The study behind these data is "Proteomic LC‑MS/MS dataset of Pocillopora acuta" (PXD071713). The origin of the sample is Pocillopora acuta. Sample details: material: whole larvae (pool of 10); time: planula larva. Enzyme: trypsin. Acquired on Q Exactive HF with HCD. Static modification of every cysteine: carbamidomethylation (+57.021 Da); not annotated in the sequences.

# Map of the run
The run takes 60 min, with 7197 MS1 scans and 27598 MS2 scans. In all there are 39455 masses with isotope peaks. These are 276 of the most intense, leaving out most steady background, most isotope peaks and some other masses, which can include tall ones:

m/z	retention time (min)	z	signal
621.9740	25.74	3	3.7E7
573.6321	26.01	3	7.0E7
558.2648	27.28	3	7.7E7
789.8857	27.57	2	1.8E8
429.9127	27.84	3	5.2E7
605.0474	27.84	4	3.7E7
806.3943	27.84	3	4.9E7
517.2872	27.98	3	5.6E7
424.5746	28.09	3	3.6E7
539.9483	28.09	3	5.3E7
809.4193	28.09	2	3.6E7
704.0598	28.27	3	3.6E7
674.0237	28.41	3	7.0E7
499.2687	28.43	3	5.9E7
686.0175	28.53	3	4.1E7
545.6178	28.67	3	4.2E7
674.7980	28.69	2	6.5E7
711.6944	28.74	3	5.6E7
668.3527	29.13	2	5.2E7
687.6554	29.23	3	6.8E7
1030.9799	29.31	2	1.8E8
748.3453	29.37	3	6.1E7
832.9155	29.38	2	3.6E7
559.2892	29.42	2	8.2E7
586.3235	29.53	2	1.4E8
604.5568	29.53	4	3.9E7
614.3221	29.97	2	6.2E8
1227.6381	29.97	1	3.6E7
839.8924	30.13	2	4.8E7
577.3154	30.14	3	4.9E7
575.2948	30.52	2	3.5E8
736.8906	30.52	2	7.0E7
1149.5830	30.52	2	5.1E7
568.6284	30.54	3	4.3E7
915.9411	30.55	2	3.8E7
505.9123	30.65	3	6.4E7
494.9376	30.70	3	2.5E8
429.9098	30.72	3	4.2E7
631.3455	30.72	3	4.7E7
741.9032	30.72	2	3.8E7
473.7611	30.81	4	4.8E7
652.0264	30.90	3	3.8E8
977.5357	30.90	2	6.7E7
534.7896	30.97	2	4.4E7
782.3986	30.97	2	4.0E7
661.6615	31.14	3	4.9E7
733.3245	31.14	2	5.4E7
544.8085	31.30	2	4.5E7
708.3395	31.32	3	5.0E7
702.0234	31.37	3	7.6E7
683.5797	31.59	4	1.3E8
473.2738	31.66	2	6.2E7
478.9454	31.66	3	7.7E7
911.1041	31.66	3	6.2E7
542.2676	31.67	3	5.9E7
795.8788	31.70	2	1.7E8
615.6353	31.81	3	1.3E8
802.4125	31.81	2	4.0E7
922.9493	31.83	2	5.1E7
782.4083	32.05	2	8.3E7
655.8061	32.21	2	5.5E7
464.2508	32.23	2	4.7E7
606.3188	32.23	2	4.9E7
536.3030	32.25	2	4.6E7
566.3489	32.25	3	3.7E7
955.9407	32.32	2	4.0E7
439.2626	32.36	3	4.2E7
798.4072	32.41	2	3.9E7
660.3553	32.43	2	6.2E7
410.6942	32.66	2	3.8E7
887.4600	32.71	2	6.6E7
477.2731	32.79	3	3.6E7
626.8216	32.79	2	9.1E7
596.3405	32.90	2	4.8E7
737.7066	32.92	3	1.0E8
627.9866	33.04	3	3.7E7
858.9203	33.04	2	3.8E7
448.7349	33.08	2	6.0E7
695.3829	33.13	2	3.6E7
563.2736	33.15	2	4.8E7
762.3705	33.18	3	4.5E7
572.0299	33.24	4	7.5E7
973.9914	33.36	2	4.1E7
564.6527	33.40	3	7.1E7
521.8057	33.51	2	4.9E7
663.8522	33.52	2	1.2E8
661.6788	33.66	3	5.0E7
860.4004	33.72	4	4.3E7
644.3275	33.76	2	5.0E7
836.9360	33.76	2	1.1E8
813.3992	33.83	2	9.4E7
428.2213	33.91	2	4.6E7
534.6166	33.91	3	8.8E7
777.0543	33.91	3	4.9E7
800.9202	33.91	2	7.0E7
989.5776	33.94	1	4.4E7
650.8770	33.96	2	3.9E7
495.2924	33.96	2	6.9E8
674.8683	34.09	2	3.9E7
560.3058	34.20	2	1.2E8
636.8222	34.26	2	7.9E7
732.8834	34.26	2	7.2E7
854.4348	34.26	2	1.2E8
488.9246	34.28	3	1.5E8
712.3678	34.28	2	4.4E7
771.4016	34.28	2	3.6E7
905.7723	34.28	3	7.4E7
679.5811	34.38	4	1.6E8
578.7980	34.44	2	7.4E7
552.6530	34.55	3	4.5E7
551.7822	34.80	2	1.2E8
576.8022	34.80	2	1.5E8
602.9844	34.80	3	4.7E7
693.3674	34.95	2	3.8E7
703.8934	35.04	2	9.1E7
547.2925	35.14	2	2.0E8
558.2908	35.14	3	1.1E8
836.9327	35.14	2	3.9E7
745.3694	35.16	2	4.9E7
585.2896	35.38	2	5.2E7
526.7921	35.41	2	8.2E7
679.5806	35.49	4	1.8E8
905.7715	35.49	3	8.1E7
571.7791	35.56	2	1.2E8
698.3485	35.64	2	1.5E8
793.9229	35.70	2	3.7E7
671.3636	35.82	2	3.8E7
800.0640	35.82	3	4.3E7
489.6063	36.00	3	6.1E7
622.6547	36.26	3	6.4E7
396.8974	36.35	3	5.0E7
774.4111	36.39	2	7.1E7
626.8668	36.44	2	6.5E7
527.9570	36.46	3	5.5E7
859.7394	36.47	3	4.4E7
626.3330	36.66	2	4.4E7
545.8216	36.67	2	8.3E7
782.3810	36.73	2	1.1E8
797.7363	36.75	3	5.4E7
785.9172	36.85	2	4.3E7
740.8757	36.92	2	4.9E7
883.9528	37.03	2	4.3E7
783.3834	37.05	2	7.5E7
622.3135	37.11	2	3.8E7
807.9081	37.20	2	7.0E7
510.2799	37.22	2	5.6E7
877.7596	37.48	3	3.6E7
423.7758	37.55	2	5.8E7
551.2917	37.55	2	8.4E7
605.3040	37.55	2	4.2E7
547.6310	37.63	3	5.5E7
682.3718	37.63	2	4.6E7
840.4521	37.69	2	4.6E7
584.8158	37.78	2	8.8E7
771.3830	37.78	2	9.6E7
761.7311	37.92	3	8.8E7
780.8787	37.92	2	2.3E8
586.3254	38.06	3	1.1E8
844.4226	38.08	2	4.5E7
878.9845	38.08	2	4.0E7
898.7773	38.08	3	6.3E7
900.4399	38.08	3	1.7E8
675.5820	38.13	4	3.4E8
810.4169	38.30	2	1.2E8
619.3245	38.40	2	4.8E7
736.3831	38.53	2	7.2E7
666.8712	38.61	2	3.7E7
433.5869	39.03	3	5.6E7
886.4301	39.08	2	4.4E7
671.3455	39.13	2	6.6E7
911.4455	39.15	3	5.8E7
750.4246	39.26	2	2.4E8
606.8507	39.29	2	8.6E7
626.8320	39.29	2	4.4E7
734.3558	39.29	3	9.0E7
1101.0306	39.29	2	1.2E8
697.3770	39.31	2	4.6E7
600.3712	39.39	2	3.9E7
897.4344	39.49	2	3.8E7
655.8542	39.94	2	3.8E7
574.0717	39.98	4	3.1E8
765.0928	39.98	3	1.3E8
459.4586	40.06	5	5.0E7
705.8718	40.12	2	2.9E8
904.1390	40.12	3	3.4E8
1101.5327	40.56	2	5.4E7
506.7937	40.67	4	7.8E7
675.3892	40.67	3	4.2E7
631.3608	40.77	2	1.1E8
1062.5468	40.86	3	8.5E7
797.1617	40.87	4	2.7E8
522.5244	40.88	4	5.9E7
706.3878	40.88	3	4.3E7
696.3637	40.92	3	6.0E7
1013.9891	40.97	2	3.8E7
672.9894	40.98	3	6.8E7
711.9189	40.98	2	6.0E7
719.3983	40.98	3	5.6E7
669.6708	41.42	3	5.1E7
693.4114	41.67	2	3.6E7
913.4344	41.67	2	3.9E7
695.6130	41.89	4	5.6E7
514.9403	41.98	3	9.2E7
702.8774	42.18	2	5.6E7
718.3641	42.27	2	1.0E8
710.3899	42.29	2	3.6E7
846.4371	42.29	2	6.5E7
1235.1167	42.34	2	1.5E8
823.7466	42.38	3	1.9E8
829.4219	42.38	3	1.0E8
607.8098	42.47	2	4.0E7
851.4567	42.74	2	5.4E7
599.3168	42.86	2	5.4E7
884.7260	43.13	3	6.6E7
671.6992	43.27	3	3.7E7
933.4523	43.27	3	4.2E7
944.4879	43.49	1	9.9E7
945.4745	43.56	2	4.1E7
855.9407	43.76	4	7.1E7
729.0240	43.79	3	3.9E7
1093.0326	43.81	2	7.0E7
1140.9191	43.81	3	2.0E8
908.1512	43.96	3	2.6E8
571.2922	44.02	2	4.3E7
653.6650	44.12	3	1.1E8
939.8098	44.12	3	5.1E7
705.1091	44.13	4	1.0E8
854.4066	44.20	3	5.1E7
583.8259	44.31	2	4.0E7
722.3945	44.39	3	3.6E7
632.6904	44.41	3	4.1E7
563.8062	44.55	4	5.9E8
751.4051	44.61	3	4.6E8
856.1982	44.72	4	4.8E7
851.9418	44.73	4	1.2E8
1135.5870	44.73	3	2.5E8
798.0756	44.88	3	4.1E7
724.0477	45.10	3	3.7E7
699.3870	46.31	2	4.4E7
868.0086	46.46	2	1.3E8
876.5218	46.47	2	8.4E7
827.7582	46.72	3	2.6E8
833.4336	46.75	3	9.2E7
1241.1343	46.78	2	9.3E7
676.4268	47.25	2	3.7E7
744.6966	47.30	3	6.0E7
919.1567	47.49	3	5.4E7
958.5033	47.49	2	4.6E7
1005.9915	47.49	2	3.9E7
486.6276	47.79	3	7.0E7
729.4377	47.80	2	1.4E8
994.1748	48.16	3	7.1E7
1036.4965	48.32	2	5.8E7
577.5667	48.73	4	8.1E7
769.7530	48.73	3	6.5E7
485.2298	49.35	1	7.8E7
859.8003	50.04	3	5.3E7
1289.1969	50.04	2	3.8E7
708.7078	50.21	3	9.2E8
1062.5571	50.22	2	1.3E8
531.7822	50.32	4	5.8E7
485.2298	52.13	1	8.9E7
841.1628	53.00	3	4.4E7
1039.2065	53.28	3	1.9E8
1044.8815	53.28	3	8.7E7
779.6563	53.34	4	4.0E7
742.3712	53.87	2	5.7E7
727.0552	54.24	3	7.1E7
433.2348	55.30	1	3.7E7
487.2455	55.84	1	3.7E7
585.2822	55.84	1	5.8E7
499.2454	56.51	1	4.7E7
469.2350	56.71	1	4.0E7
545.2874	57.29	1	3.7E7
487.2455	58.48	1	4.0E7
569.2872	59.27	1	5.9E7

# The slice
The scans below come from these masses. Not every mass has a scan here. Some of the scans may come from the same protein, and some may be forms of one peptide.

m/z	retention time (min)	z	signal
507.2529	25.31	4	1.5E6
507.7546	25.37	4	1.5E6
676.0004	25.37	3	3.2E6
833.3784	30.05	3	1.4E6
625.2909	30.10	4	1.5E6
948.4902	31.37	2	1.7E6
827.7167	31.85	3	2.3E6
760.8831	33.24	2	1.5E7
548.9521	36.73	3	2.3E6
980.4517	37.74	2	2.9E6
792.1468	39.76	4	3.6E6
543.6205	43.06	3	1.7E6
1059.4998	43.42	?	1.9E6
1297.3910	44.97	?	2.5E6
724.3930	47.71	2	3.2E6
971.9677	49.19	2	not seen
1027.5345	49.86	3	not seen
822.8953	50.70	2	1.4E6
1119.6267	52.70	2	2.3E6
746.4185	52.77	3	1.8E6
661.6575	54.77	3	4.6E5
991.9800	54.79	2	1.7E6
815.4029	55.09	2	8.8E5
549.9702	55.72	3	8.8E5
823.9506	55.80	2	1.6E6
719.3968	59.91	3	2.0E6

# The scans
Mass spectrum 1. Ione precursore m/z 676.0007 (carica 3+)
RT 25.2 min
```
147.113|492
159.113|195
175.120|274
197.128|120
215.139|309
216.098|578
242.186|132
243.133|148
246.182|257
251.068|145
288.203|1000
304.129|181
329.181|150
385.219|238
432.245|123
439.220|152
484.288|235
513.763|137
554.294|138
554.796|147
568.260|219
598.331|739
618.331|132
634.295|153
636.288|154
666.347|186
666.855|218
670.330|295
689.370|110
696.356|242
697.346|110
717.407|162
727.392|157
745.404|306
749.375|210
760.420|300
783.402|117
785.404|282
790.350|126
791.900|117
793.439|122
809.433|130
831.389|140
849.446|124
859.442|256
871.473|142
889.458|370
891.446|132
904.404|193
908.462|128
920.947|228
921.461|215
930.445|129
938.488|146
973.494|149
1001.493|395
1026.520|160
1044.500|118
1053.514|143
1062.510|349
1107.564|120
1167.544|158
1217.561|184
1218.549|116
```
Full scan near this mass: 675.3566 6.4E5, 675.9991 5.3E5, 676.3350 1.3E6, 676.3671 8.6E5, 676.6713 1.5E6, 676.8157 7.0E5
Annotation: y1 (147.11), b3 (385.22), y3 (439.22), b4 (484.29), y4 (568.26), b5 (598.33), parent-17^3 (670.33), y5 (696.36), a6 (717.41), b6-18 (727.39), b6 (745.40), y6 (809.43), b7 (859.44), y7-17 (921.46), y7 (938.49), b8 (973.49), y8 (1053.51), y9 (1167.54), b10 (1217.56)
Candidate: RVEVNFNNDEIKEYEK [99%]

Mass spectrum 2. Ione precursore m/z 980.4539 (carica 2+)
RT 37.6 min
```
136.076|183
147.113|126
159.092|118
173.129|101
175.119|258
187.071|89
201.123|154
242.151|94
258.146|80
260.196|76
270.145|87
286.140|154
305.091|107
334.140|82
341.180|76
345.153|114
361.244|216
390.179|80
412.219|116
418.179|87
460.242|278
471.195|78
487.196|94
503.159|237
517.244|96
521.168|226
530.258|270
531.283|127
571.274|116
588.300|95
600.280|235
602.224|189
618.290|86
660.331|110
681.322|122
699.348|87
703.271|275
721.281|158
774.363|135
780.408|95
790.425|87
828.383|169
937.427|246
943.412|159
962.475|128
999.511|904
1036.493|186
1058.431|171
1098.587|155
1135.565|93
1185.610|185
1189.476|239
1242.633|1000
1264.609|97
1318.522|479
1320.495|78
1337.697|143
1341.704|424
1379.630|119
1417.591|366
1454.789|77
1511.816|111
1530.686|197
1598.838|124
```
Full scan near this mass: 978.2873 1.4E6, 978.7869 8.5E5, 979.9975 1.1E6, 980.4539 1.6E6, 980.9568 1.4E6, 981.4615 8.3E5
Annotation: y1 (175.12), b3 (258.15), b4-18 (341.18), b5-18 (412.22), y7 (681.32), y8 (828.38), y9 (943.41), y10 (1058.43), y11 (1189.48), y12 (1318.52), y13 (1417.59), y14 (1530.69)
Candidate: GLSTALVEMDDFSSGTSSR [99%]

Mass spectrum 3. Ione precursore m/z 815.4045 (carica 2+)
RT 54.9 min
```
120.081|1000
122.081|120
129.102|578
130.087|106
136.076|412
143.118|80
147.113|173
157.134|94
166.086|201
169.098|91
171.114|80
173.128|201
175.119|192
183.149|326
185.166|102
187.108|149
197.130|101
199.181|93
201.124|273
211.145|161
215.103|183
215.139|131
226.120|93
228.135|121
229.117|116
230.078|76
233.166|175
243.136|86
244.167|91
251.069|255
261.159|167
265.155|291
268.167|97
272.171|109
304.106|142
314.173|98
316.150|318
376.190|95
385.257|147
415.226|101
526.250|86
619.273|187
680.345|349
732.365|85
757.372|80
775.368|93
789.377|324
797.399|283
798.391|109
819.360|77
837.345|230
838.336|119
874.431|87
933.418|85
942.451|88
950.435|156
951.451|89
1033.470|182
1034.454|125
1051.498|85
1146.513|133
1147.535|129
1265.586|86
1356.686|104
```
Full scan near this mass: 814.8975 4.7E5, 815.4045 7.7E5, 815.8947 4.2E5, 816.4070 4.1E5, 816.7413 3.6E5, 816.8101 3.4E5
Annotation: immonium F (120.08), y1 (166.09), a2 (233.17), b2 (261.16), y2 (265.16), internal-VDV (314.17), internal-TVD (316.15), b3 (376.19), b7 (837.35), b8-17 (933.42), b8 (950.44), b9-18 (1033.47), b9-17 (1034.45), b11 (1265.59)
Candidate: IFDTMNDITVDVVF at M+1 [99%]

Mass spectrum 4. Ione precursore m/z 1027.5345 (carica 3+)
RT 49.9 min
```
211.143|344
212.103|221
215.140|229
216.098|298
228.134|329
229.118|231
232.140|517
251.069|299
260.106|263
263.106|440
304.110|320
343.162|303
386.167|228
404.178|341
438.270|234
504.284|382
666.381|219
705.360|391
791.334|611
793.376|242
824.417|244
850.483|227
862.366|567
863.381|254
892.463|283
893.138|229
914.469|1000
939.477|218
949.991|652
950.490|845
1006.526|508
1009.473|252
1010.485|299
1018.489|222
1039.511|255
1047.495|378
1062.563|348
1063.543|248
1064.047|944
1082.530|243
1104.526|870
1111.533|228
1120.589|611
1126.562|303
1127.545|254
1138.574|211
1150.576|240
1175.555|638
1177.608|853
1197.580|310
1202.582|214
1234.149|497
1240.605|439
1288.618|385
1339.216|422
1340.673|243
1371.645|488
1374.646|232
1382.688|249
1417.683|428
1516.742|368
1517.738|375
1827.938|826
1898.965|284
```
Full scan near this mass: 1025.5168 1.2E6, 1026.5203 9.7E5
Annotation: internal-PI (211.14), internal-TI (215.14), internal-SQ (216.10), internal-LN (228.13), internal-ID (229.12), y2 (232.14), internal-NID (343.16), b4-18 (386.17), b4 (404.18), internal-PILN (438.27), internal-PILNID (666.38), y7 (791.33), b8-17 (824.42), y8 (862.37), y18^2 (914.47), y19^2 (949.99), y19^2 13C (950.49), y20^2 (1006.53), y10 (1047.50), y21^2 (1064.05), y11 (1104.53), y22^2 (1120.59), y12 (1175.56), y23^2 (1177.61), y24^2 (1234.15), y13 (1288.62), y26^2 (1339.22), y14 (1417.68), y15 (1516.74), y15 13C (1517.74), y18 (1827.94), y19 (1898.97)
Candidate: TSQSPILNIDIAPTIVELAGGKAPESMDGR [99%]

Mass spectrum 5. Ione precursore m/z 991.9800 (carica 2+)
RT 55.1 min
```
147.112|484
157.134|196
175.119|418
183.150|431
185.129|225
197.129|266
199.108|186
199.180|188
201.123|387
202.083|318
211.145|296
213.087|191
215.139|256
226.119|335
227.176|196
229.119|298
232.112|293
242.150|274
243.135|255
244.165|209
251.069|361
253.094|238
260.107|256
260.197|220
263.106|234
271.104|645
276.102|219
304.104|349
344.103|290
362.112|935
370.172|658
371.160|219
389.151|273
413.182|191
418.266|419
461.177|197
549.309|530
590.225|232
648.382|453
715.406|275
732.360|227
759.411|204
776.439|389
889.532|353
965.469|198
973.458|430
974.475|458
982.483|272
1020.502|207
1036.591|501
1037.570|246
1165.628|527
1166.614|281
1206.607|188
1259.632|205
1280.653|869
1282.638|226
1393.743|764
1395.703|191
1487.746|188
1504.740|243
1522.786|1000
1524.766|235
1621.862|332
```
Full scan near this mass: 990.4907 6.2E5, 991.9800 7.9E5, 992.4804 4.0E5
Annotation: y1 (147.11), internal-AI-28 (157.13), internal-AI (185.13), internal-VE-28 (201.12), b2 (202.08), internal-EL-28 (215.14), internal-VE (229.12), internal-CV-28 (232.11), internal-LQ (242.15), internal-EL (243.14), internal-CV (260.11), y2 (260.20), b3-18 (344.10), b3 (362.11), internal-CVE (389.15), y4 (418.27), b4 (461.18), y5 (549.31), b5 (590.23), y6 (648.38), y7-17 (759.41), y7 (776.44), y8 (889.53), y9 (1036.59), y10 (1165.63), y11 (1280.65), y12 (1393.74), y13 (1522.79), y14 (1621.86)
Candidate: NSCVELDEFLQVMSAIK [99%]

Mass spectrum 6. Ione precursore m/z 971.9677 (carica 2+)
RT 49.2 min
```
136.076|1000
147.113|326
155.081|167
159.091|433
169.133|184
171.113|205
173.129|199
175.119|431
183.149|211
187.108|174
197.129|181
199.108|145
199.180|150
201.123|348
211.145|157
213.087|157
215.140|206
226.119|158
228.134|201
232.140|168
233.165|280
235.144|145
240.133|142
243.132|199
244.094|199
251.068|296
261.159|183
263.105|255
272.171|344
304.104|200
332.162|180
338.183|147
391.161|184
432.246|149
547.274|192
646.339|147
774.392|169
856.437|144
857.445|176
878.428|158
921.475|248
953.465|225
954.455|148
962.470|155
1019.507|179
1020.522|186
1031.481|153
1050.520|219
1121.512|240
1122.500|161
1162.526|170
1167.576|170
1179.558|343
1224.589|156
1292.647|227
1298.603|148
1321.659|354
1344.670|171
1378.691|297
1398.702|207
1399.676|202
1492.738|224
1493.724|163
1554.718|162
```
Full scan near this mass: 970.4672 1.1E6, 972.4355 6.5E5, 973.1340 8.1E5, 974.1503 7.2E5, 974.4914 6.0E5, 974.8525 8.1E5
Annotation: y1 (147.11), a2 (233.17), b2 (261.16), internal-FQD (391.16), y4 (432.25), y5 (547.27), y6 (646.34), y7 (774.39), y8 (921.48), y9 (1050.52), y10-17 (1162.53), y10 (1179.56), y11 (1292.65), b11-18 (1378.69), b12-18 (1493.72), y13 (1554.72)
Candidate: LFQDFLEEFQVDGEVK [90%]

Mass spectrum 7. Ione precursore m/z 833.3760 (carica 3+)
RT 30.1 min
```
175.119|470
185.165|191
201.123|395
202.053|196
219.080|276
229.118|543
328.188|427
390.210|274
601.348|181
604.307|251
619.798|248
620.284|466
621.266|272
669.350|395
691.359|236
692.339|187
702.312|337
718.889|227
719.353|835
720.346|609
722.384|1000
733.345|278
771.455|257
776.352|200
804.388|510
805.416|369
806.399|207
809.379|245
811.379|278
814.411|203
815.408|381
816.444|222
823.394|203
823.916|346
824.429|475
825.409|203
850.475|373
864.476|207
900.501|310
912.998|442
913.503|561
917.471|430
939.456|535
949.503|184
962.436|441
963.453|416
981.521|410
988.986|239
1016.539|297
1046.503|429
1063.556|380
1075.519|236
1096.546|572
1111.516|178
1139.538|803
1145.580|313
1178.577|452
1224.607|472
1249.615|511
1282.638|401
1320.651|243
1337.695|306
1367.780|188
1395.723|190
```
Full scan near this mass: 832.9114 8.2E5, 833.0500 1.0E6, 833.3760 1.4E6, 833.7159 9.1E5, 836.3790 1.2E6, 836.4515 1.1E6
Annotation: y1 (175.12), b2 (219.08), y3 (390.21), y5 (604.31), y6 (733.35), y7 (804.39), parent-64^3 (811.38), y8 (917.47), y16^2 (939.46), y17^2 (988.99), y9 (1016.54), y18^2 (1046.50), y20^2 (1139.54), y10 (1145.58), y11 (1282.64), y12 (1395.72)
Candidate: AM[Oxidation]GEDVSEEHLHEVIAEVDTNR at M+2 [90%]

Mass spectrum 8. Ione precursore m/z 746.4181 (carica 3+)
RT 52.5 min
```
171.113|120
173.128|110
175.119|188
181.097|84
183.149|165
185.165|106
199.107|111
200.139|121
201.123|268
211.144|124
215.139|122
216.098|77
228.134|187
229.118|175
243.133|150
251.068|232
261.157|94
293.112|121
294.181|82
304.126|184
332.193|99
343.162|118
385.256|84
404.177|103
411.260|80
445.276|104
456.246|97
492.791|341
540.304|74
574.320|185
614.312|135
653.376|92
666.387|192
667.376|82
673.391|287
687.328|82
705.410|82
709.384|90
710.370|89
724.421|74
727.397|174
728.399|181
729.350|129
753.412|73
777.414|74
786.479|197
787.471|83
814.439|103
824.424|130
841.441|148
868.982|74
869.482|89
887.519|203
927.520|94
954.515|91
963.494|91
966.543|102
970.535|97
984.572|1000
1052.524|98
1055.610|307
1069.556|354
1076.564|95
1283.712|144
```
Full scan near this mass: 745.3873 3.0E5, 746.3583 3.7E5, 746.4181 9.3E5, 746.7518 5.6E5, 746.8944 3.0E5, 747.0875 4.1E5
Relative to scan 4, this peptide measures about 843.35 Da lighter. Shared peaks include scan 4's b4. Shifted by that mass, divided by the ion's charge: that scan's y13 to 445.28 (y5 here), y14 to 574.32 (y6 here), y15 to 673.39 (y7 here), y18 to 984.57 (y10 here), y18^2 to 492.79 (y10^2 here).
Annotation: internal-PT-28 (171.11), internal-PT-18 (181.10), internal-PI-28 (183.15), internal-PT (199.11), internal-LN-28 (200.14), internal-ID-28 (201.12), internal-PI (211.14), internal-TI (215.14), internal-SQ (216.10), internal-LN (228.13), internal-ID (229.12), internal-EL (243.13), y3 (261.16), y4 (332.19), internal-NID (343.16), b4 (404.18), internal-SPIL (411.26), y5 (445.28), internal-LNID (456.25), y10^2 (492.79), internal-PTIVE (540.30), y6 (574.32), b6 (614.31), y7 (673.39), b7-18 (709.38), b7-17 (710.37), b7 (727.40), y8 (786.48), b8-17 (824.42), b8 (841.44), y9 (887.52), b9 (954.52), y10 (984.57), b10-17 (1052.52), y11 (1055.61), b10 (1069.56), y13 (1283.71)
Candidate: TSQSPILNIDIAPTIVELAGGK [99%]

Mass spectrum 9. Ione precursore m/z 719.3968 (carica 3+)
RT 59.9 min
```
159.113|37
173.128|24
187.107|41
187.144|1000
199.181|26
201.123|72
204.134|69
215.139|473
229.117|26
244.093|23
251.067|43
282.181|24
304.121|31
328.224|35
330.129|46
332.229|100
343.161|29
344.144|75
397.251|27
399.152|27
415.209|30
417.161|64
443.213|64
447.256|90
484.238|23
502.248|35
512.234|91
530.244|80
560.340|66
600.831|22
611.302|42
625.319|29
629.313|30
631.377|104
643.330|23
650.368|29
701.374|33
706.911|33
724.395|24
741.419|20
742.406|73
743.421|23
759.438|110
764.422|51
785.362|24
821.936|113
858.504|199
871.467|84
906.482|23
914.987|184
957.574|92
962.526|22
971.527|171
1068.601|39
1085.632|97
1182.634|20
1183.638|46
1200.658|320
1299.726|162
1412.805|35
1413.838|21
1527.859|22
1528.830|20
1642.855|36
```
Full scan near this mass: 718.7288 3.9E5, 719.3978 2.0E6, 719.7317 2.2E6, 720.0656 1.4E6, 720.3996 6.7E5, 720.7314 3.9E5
Annotation: internal-LS-28 (173.13), y2-17 (187.11), a2 (187.14), internal-LS (201.12), y2 (204.13), b2 (215.14), internal-DL (229.12), internal-DQ (244.09), b3 (328.22), internal-VDD (330.13), y3 (332.23), internal-VDQ (343.16), internal-DDL (344.14), internal-SVDD (417.16), internal-VDDL (443.21), y4 (447.26), y5 (560.34), y11^2 (600.83), y6 (631.38), y12^2 (650.37), y13^2 (706.91), y7-18 (741.42), y7-17 (742.41), y7 (759.44), y14^2 (764.42), y15^2 (821.94), y8 (858.50), y16^2 (871.47), y17^2 (914.99), y9 (957.57), y18-18^2 (962.53), y18^2 (971.53), y10-17 (1068.60), y10 (1085.63), y11-17 (1183.64), y11 (1200.66), y12 (1299.73), y13 (1412.81), y15 (1642.86)
Candidate: TLLSVDDLVDQVVQALDKGK [99%]

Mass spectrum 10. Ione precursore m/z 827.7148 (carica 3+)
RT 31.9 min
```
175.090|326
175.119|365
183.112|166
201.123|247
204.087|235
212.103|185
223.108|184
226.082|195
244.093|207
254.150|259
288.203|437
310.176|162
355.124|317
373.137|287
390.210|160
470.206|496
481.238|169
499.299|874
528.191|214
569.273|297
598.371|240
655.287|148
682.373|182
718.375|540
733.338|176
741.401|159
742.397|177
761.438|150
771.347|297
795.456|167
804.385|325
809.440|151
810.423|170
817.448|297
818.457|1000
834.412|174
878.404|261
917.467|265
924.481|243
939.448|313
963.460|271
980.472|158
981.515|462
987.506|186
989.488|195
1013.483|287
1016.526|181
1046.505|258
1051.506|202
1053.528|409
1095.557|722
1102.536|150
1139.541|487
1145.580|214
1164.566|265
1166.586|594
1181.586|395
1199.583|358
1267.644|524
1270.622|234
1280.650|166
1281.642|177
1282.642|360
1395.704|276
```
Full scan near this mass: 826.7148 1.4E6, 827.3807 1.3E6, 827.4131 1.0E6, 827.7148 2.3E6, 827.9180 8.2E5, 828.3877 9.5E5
Annotation: a2 (175.09), y1 (175.12), y3 (390.21), y6 (733.34), y7 (804.39), y8 (917.47), y16^2 (939.45), y17-17^2 (980.47), y9 (1016.53), y18^2 (1046.51), y20^2 (1139.54), y10 (1145.58), y11 (1282.64), y12 (1395.70)
Candidate: AMGEDVSEEHLHEVIAEVDTNR at M+1 [99%]

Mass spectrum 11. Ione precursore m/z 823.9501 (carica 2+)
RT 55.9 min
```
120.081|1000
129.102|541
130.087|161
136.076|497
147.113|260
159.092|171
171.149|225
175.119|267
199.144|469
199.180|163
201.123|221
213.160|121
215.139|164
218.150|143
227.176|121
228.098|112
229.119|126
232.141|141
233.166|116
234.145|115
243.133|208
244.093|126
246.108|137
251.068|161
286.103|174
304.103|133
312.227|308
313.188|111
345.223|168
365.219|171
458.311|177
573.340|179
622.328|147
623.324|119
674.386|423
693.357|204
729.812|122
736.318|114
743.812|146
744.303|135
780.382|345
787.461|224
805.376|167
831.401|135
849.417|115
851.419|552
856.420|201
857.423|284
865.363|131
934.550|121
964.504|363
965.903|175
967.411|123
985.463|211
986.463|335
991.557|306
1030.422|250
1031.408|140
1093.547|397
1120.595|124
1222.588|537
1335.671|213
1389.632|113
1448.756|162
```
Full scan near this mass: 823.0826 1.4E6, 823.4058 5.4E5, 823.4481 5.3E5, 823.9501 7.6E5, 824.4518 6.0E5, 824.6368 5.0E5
Annotation: immonium F (120.08), a2 (171.15), y1 (175.12), b2 (199.14), b3 (312.23), y3 (345.22), y6 (780.38), y7 (851.42), y8 (964.50), y9 (1093.55), y10 (1222.59), y11 (1335.67), y12 (1448.76)
Candidate: VVLLEELACQFGLR [99%]

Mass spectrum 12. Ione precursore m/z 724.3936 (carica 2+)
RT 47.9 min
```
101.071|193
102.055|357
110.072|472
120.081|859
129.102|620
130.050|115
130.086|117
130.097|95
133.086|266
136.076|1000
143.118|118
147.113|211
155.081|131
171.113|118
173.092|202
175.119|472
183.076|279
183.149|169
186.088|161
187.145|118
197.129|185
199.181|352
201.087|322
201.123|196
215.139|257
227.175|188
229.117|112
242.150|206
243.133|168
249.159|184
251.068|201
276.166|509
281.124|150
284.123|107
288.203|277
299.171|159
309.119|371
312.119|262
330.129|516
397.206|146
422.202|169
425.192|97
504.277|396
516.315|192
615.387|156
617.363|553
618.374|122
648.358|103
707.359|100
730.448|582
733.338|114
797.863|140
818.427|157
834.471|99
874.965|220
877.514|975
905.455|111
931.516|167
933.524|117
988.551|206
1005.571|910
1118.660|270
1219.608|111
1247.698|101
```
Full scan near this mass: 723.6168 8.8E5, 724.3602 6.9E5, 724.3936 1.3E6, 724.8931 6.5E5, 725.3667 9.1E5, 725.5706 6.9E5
Annotation: immonium Q (101.07), a1 (102.06), immonium F (120.08), a2 (173.09), y1 (175.12), b2-18 (183.08), internal-IL-28 (199.18), b2 (201.09), internal-LS (201.12), internal-EI-28 (215.14), internal-IL (227.18), internal-IQ (242.15), internal-EI (243.13), y2 (288.20), b3-18 (312.12), b3 (330.13), y4 (504.28), y5 (617.36), y6 (730.45), y7 (877.51), y8-17 (988.55), y8 (1005.57), y9 (1118.66), y10 (1247.70)
Candidate: EAEIQFILSEIR [99%]

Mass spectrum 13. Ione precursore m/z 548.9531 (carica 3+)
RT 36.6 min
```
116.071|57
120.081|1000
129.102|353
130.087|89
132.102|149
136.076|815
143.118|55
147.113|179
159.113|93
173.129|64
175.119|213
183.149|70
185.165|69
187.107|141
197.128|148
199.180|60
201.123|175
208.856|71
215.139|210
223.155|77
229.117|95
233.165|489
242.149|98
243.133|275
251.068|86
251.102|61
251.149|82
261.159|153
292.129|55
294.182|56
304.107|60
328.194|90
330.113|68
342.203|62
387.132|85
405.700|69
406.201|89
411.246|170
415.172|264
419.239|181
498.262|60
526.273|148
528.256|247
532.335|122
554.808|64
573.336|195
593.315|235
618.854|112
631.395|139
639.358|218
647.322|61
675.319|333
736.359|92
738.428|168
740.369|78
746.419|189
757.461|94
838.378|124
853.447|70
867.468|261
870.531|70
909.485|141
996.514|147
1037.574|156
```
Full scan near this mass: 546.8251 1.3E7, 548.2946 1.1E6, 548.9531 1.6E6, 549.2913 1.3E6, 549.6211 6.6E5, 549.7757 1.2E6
Annotation: immonium F (120.08), y1 (175.12), a2 (233.17), b2 (261.16), internal-LEV (342.20), y3 (411.25), y4 (526.27), y5 (639.36), y6 (738.43), y7 (867.47), y9 (1037.57)
Candidate: FLEAM[Oxidation]GLEVLDHVR [99%]

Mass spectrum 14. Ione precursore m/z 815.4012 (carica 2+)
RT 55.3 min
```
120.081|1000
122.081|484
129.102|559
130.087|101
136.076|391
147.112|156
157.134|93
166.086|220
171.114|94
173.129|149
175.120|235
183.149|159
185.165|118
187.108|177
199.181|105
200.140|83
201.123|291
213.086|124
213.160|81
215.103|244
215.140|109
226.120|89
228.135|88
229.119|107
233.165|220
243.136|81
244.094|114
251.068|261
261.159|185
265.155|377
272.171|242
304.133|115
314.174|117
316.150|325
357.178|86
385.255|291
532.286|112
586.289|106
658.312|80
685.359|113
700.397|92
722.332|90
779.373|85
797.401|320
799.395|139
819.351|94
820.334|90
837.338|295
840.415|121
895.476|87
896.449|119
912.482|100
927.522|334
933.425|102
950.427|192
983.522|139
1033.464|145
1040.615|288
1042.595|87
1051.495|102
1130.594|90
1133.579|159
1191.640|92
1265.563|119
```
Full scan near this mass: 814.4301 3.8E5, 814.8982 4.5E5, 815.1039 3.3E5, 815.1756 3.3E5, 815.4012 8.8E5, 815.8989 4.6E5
Annotation: immonium F (120.08), y1 (166.09), a2 (233.17), b2 (261.16), y2 (265.16), internal-TVD (316.15), b6 (722.33), b7-17 (820.33), b7 (837.34), b8 (950.43), b9-18 (1033.46), b9 (1051.50), b11 (1265.56)
Candidate: IFDTMNDITVDVVF at M+1 [99%]

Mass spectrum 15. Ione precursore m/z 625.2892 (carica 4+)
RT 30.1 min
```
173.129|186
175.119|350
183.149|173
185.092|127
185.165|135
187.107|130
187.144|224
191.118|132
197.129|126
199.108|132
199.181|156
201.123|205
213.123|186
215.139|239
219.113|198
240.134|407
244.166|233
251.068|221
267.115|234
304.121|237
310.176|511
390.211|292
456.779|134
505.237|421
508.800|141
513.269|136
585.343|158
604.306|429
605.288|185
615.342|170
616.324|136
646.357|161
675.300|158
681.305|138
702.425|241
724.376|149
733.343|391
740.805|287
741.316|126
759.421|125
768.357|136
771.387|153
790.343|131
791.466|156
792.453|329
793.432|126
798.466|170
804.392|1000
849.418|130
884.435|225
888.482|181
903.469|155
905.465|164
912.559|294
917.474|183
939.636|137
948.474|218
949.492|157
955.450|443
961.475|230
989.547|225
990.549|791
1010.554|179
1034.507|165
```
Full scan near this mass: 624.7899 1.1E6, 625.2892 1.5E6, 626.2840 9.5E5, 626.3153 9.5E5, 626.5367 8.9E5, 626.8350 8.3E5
Annotation: y1 (175.12), y3 (390.21), y4 (505.24), y5 (604.31), y6 (733.34), b13^2 (740.81), b14^2 (790.34), y7 (804.39), y8 (917.47)
Candidate: AM[Oxidation]GEDVSEEHLHEVIAEVDTNR at M+2 [80%]

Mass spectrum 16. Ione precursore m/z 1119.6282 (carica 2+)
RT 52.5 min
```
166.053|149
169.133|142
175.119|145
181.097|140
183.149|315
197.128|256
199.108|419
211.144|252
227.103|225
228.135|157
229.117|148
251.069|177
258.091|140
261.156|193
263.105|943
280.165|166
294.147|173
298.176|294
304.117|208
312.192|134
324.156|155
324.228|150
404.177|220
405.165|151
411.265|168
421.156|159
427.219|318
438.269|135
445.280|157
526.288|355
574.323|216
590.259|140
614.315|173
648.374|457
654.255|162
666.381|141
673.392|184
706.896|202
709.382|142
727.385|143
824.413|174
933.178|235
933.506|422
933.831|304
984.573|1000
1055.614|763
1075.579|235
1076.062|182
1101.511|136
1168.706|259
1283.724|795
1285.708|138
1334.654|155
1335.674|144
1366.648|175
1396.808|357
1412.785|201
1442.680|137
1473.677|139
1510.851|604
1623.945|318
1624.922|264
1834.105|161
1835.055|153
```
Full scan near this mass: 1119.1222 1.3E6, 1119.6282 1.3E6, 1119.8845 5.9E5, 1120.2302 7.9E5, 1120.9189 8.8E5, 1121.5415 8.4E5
Annotation: y3 (261.16), internal-SPI-18 (280.17), internal-SPI (298.18), internal-PTI (312.19), internal-PIL (324.23), b4 (404.18), internal-SPIL (411.27), internal-PILN (438.27), y5 (445.28), y6 (574.32), b6 (614.32), internal-PILNID (666.38), y7 (673.39), b7-18 (709.38), b8-17 (824.41), y10 (984.57), y11 (1055.61), y12 (1168.71), y13 (1283.72), y14 (1396.81), y15 (1510.85), y16 (1623.95)
Candidate: TSQSPILNIDIAPTIVELAGGK at M+1 [99%]

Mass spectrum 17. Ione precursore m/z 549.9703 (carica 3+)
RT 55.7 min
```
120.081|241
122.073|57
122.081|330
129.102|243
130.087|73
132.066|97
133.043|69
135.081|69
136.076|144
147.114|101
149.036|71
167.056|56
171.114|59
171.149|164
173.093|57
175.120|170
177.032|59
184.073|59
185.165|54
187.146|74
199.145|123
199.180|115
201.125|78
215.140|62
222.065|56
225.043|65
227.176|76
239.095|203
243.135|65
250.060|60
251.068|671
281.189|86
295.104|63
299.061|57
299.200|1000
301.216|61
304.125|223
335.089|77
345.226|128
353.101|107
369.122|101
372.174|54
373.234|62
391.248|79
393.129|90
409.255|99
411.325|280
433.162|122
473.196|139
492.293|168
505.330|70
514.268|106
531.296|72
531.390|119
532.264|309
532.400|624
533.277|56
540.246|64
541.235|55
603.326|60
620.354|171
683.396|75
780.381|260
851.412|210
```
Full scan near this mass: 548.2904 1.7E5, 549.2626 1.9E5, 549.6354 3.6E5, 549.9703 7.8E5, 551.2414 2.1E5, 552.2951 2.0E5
Annotation: immonium F (120.08), immonium C(cam) (133.04), a2 (171.15), y1 (175.12), b2 (199.15), y3 (345.23), y4 (492.29), y5-17 (603.33), y5 (620.35), b6 (683.40), y6 (780.38), y7 (851.41)
Candidate: VVLLEELACQFGLR at M+1 [99%]

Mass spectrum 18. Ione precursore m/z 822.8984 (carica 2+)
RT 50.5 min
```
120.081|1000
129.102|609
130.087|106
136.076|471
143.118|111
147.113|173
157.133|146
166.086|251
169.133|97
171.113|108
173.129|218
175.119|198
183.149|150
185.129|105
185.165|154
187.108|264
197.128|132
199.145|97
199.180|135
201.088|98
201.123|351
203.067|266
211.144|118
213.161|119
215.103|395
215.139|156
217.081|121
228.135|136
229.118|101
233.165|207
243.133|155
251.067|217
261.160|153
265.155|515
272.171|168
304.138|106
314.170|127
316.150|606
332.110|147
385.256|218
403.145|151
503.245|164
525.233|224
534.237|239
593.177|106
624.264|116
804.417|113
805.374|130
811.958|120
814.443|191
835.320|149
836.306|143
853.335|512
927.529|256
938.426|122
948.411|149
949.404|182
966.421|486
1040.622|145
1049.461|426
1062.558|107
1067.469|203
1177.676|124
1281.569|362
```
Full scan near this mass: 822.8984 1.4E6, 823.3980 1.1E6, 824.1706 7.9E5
Annotation: immonium F (120.08), y1 (166.09), a2 (233.17), b2 (261.16), y2 (265.16), internal-VDV (314.17), internal-TVD (316.15), b5 (624.26), b7-18 (835.32), b7-17 (836.31), b7 (853.34), a8 (938.43), b8-18 (948.41), b8-17 (949.40), b8 (966.42), b9-18 (1049.46), b9 (1067.47), b11 (1281.57)
Candidate: IFDTM[Oxidation]NDITVDVVF [99%]

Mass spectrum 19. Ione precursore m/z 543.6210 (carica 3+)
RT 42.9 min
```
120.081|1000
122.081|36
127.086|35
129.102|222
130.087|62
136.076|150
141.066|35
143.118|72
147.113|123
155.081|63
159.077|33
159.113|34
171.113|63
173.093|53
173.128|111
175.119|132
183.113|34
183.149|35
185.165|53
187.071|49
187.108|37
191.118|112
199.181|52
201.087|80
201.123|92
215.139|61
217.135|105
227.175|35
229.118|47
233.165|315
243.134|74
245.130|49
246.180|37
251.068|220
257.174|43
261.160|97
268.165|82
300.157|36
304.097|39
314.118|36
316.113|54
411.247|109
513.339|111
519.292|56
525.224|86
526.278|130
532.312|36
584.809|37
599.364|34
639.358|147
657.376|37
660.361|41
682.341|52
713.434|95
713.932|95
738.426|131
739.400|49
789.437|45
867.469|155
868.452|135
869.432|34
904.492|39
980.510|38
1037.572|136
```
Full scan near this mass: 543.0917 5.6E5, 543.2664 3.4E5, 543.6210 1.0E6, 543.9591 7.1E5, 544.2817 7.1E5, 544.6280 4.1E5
Compared with scan 13, the neutral mass is about 16.00 Da lighter. Recurring here: scan 13's b2, y1, y3, y4, y5, y6, y7 and y9.
Annotation: immonium F (120.08), internal-GL-28 (143.12), internal-GL (171.11), internal-EA-28 (173.09), y1 (175.12), internal-EA (201.09), internal-EV-28 (201.12), internal-LE-28 (215.14), internal-EV (229.12), a2 (233.17), internal-LE (243.13), b2 (261.16), internal-GLE (300.16), y3 (411.25), y9^2 (519.29), y4 (526.28), y10^2 (584.81), y5 (639.36), y6 (738.43), y7 (867.47), y9 (1037.57)
Candidate: FLEAMGLEVLDHVR [99%]

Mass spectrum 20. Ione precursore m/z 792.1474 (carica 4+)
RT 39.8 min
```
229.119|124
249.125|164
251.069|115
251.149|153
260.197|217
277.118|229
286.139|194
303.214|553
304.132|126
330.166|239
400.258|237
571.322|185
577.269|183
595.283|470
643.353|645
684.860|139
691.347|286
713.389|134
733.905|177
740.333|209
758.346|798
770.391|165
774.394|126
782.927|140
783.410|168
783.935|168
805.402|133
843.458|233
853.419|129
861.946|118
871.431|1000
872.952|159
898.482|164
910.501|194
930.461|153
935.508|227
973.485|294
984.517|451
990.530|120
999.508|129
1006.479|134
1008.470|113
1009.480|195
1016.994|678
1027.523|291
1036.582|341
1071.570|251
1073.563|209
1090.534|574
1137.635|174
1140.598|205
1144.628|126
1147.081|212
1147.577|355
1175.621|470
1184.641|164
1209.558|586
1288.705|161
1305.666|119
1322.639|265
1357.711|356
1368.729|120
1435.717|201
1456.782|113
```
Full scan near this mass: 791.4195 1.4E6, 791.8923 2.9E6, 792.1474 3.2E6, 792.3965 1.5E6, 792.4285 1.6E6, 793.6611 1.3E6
Annotation: b2 (251.15), y2 (303.21), b5-18 (577.27), b5 (595.28), y5 (643.35), y12^2 (713.39), b6-18 (740.33), b6 (758.35), y7 (843.46), b7-18 (853.42), b7 (871.43), y17^2 (973.49), b8 (984.52), y8 (990.53), y18-17^2 (1008.47), y18^2 (1016.99), y19^2 (1090.53), y20^2 (1147.08), y20^2 13C (1147.58), y10 (1175.62), y11 (1288.71), b11 (1305.67)
Candidate: HLENTYIIFSSDNGFHLGQFSLPQDKR at M+2 [99%]

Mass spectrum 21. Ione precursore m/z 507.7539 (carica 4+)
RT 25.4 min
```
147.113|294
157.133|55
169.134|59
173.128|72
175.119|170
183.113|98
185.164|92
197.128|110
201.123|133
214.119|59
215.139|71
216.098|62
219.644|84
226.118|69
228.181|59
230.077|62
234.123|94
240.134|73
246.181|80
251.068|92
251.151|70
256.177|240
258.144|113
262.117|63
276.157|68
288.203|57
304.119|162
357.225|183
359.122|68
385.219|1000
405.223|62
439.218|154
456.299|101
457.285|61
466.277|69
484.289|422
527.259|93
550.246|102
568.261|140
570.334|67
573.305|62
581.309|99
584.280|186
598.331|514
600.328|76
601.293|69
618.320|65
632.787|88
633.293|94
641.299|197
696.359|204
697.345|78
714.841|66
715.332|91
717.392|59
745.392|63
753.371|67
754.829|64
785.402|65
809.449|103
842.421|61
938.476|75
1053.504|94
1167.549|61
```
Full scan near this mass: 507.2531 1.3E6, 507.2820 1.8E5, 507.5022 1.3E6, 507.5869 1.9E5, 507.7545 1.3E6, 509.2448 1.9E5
Annotation: y1 (147.11), internal-VN (214.12), a2 (228.18), internal-ND (230.08), internal-NF-28 (234.12), b2 (256.18), y2-18 (258.14), internal-NF (262.12), y2 (276.16), a3 (357.23), internal-NDE (359.12), b3 (385.22), y6^2 (405.22), y3 (439.22), b4-18 (466.28), b4 (484.29), y8^2 (527.26), y4-18 (550.25), y4 (568.26), a5 (570.33), b5-17 (581.31), y9^2 (584.28), b5 (598.33), y10-17^2 (632.79), y10-17^2 13C (633.29), y10^2 (641.30), y5 (696.36), y11^2 (714.84), b6 (745.39), b13-18^2 (785.40), y6 (809.45), b7-17 (842.42), y7 (938.48), y8 (1053.50), y9 (1167.55)
Candidate: RVEVNFNNDEIKEYEK at M+2 [99%]

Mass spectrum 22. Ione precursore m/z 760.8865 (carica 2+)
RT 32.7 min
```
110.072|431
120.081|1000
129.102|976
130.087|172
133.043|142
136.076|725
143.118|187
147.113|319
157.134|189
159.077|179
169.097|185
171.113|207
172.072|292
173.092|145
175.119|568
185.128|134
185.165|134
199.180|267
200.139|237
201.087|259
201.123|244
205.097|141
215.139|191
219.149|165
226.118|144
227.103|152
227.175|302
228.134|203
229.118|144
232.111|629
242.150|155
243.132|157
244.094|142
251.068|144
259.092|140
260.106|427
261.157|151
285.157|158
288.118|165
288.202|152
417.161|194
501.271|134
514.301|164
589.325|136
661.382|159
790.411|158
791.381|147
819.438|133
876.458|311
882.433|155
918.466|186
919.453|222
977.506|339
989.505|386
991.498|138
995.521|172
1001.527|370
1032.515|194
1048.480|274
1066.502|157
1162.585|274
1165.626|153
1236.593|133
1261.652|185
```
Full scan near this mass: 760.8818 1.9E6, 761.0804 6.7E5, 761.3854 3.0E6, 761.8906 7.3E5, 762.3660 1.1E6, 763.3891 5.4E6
Annotation: immonium F (120.08), a1 (133.04), y1 (175.12), a2 (232.11), b2 (260.11), internal-VNA (285.16), internal-TDA (288.12), y2 (288.20), y7 (819.44), y8 (876.46), y9 (977.51), y11 (1162.59), y12 (1261.65)
Candidate: CVVNATGPFTDAIR [90%]

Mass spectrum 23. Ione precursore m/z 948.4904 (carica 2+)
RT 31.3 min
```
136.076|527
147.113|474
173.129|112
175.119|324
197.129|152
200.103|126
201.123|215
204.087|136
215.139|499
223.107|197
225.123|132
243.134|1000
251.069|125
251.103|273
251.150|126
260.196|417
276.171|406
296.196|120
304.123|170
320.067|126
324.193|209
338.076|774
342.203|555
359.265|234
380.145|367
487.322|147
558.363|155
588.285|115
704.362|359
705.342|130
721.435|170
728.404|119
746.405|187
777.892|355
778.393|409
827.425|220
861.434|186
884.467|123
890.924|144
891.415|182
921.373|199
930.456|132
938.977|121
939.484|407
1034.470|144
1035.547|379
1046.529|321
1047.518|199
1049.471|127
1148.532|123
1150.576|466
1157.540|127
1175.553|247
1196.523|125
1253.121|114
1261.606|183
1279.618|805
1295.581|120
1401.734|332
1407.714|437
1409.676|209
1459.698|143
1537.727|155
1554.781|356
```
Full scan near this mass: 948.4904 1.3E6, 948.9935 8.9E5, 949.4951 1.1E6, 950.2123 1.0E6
Annotation: immonium Y (136.08), y1 (147.11), internal-AQ (200.10), a2 (215.14), b2-18 (225.12), b2 (243.13), y2 (260.20), internal-FK (276.17), b3-18 (324.19), b3 (342.20), y3 (359.27), y4 (487.32), y5 (558.36), b10^2 (588.29), y12^2 (704.36), b12^2 (705.34), y6 (721.44), b6-18 (728.40), b6 (746.41), y13^2 (777.89), y13^2 13C (778.39), y14^2 (827.43), b7 (861.43), parent-18^2 (939.48), y9 (1035.55), b9 (1046.53), y10 (1150.58), b10-18 (1157.54), b10 (1175.55), y11-18 (1261.61), y11 (1279.62), y12 (1407.71), b12 (1409.68), b13 (1537.73), y13 (1554.78)
Candidate: ELVFKEDGQEYAQVLK [99%]

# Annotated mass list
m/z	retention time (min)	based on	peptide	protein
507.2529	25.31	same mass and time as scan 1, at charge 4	RVEVNFNNDEIKEYEK	Glycerol-3-phosphate dehydrogenase (A0A3M6UK65)
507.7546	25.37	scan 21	RVEVNFNNDEIKEYEK at M+2	Glycerol-3-phosphate dehydrogenase (A0A3M6UK65)
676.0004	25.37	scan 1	RVEVNFNNDEIKEYEK	Glycerol-3-phosphate dehydrogenase (A0A3M6UK65)
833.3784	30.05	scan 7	AM[Oxidation]GEDVSEEHLHEVIAEVDTNR at M+2	Glycerol-3-phosphate dehydrogenase (A0A3M6UK65)
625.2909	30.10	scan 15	AM[Oxidation]GEDVSEEHLHEVIAEVDTNR at M+2 (uncertain)	Glycerol-3-phosphate dehydrogenase (A0A3M6UK65), if the peptide is right
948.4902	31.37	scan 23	ELVFKEDGQEYAQVLK	Eukaryotic translation initiation factor 4C (A0A3M6V1R7)
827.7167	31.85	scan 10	AMGEDVSEEHLHEVIAEVDTNR at M+1	Glycerol-3-phosphate dehydrogenase (A0A3M6UK65)
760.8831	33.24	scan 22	CVVNATGPFTDAIR	Glycerol-3-phosphate dehydrogenase (A0A3M6UK65)
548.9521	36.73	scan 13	FLEAM[Oxidation]GLEVLDHVR	Glycerol-3-phosphate dehydrogenase (A0A3M6UK65)
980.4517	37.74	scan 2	GLSTALVEMDDFSSGTSSR	Glycerol-3-phosphate dehydrogenase (A0A3M6UK65)
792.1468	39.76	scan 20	HLENTYIIFSSDNGFHLGQFSLPQDKR at M+2	Sulfatase N-terminal domain-containing protein (A0AAU9WUD3)
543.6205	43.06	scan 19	FLEAMGLEVLDHVR	Glycerol-3-phosphate dehydrogenase (A0A3M6UK65)
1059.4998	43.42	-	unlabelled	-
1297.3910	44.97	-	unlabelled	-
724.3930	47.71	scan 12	EAEIQFILSEIR	Glycerol-3-phosphate dehydrogenase (A0A3M6UK65)
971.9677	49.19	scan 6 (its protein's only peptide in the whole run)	LFQDFLEEFQVDGEVK	DNA replication licensing factor MCM6 (A0A3M6UHW5) (rests on one peptide)
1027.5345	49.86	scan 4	TSQSPILNIDIAPTIVELAGGKAPESMDGR	Sulfatase N-terminal domain-containing protein (A0AAU9WUD3)
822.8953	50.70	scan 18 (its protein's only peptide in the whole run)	IFDTM[Oxidation]NDITVDVVF	Alpha-glucosidase (A0AAU9X268) (rests on one peptide)
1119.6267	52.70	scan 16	TSQSPILNIDIAPTIVELAGGK at M+1	Sulfatase N-terminal domain-containing protein (A0AAU9WUD3)
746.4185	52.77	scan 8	TSQSPILNIDIAPTIVELAGGK	Sulfatase N-terminal domain-containing protein (A0AAU9WUD3)
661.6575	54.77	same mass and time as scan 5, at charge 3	NSCVELDEFLQVMSAIK	Glycerol-3-phosphate dehydrogenase (A0A3M6UK65)
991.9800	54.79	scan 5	NSCVELDEFLQVMSAIK	Glycerol-3-phosphate dehydrogenase (A0A3M6UK65)
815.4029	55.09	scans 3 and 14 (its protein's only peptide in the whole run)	IFDTMNDITVDVVF at M+1	Alpha-glucosidase (A0AAU9X268) (rests on one peptide)
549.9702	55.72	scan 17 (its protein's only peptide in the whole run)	VVLLEELACQFGLR at M+1	DDRGK domain-containing protein 1 (A0A3M6TS89) (rests on one peptide)
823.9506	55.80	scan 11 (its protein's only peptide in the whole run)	VVLLEELACQFGLR	DDRGK domain-containing protein 1 (A0A3M6TS89) (rests on one peptide)
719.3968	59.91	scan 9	TLLSVDDLVDQVVQALDKGK	Sulfatase N-terminal domain-containing protein (A0AAU9WUD3)

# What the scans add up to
- Scans 1, 2, 5, 7, 10, 12, 13, 19, 21 and 22: 7 peptides of Glycerol-3-phosphate dehydrogenase (pdam_00013696, A0A3M6UK65, Pocillopora damicornis). These scans cover residues 88-106, 290-303, 374-385, 604-633 and 657-695 of its 728 residues. Scan 15 may belong here too.
- Scans 4, 8, 9, 16 and 20: 4 peptides of Sulfatase N-terminal domain-containing protein (PMEA_00011906, A0AAU9WUD3, Pocillopora meandrina). These scans cover residues 278-324 and 347-376 of its 518 residues.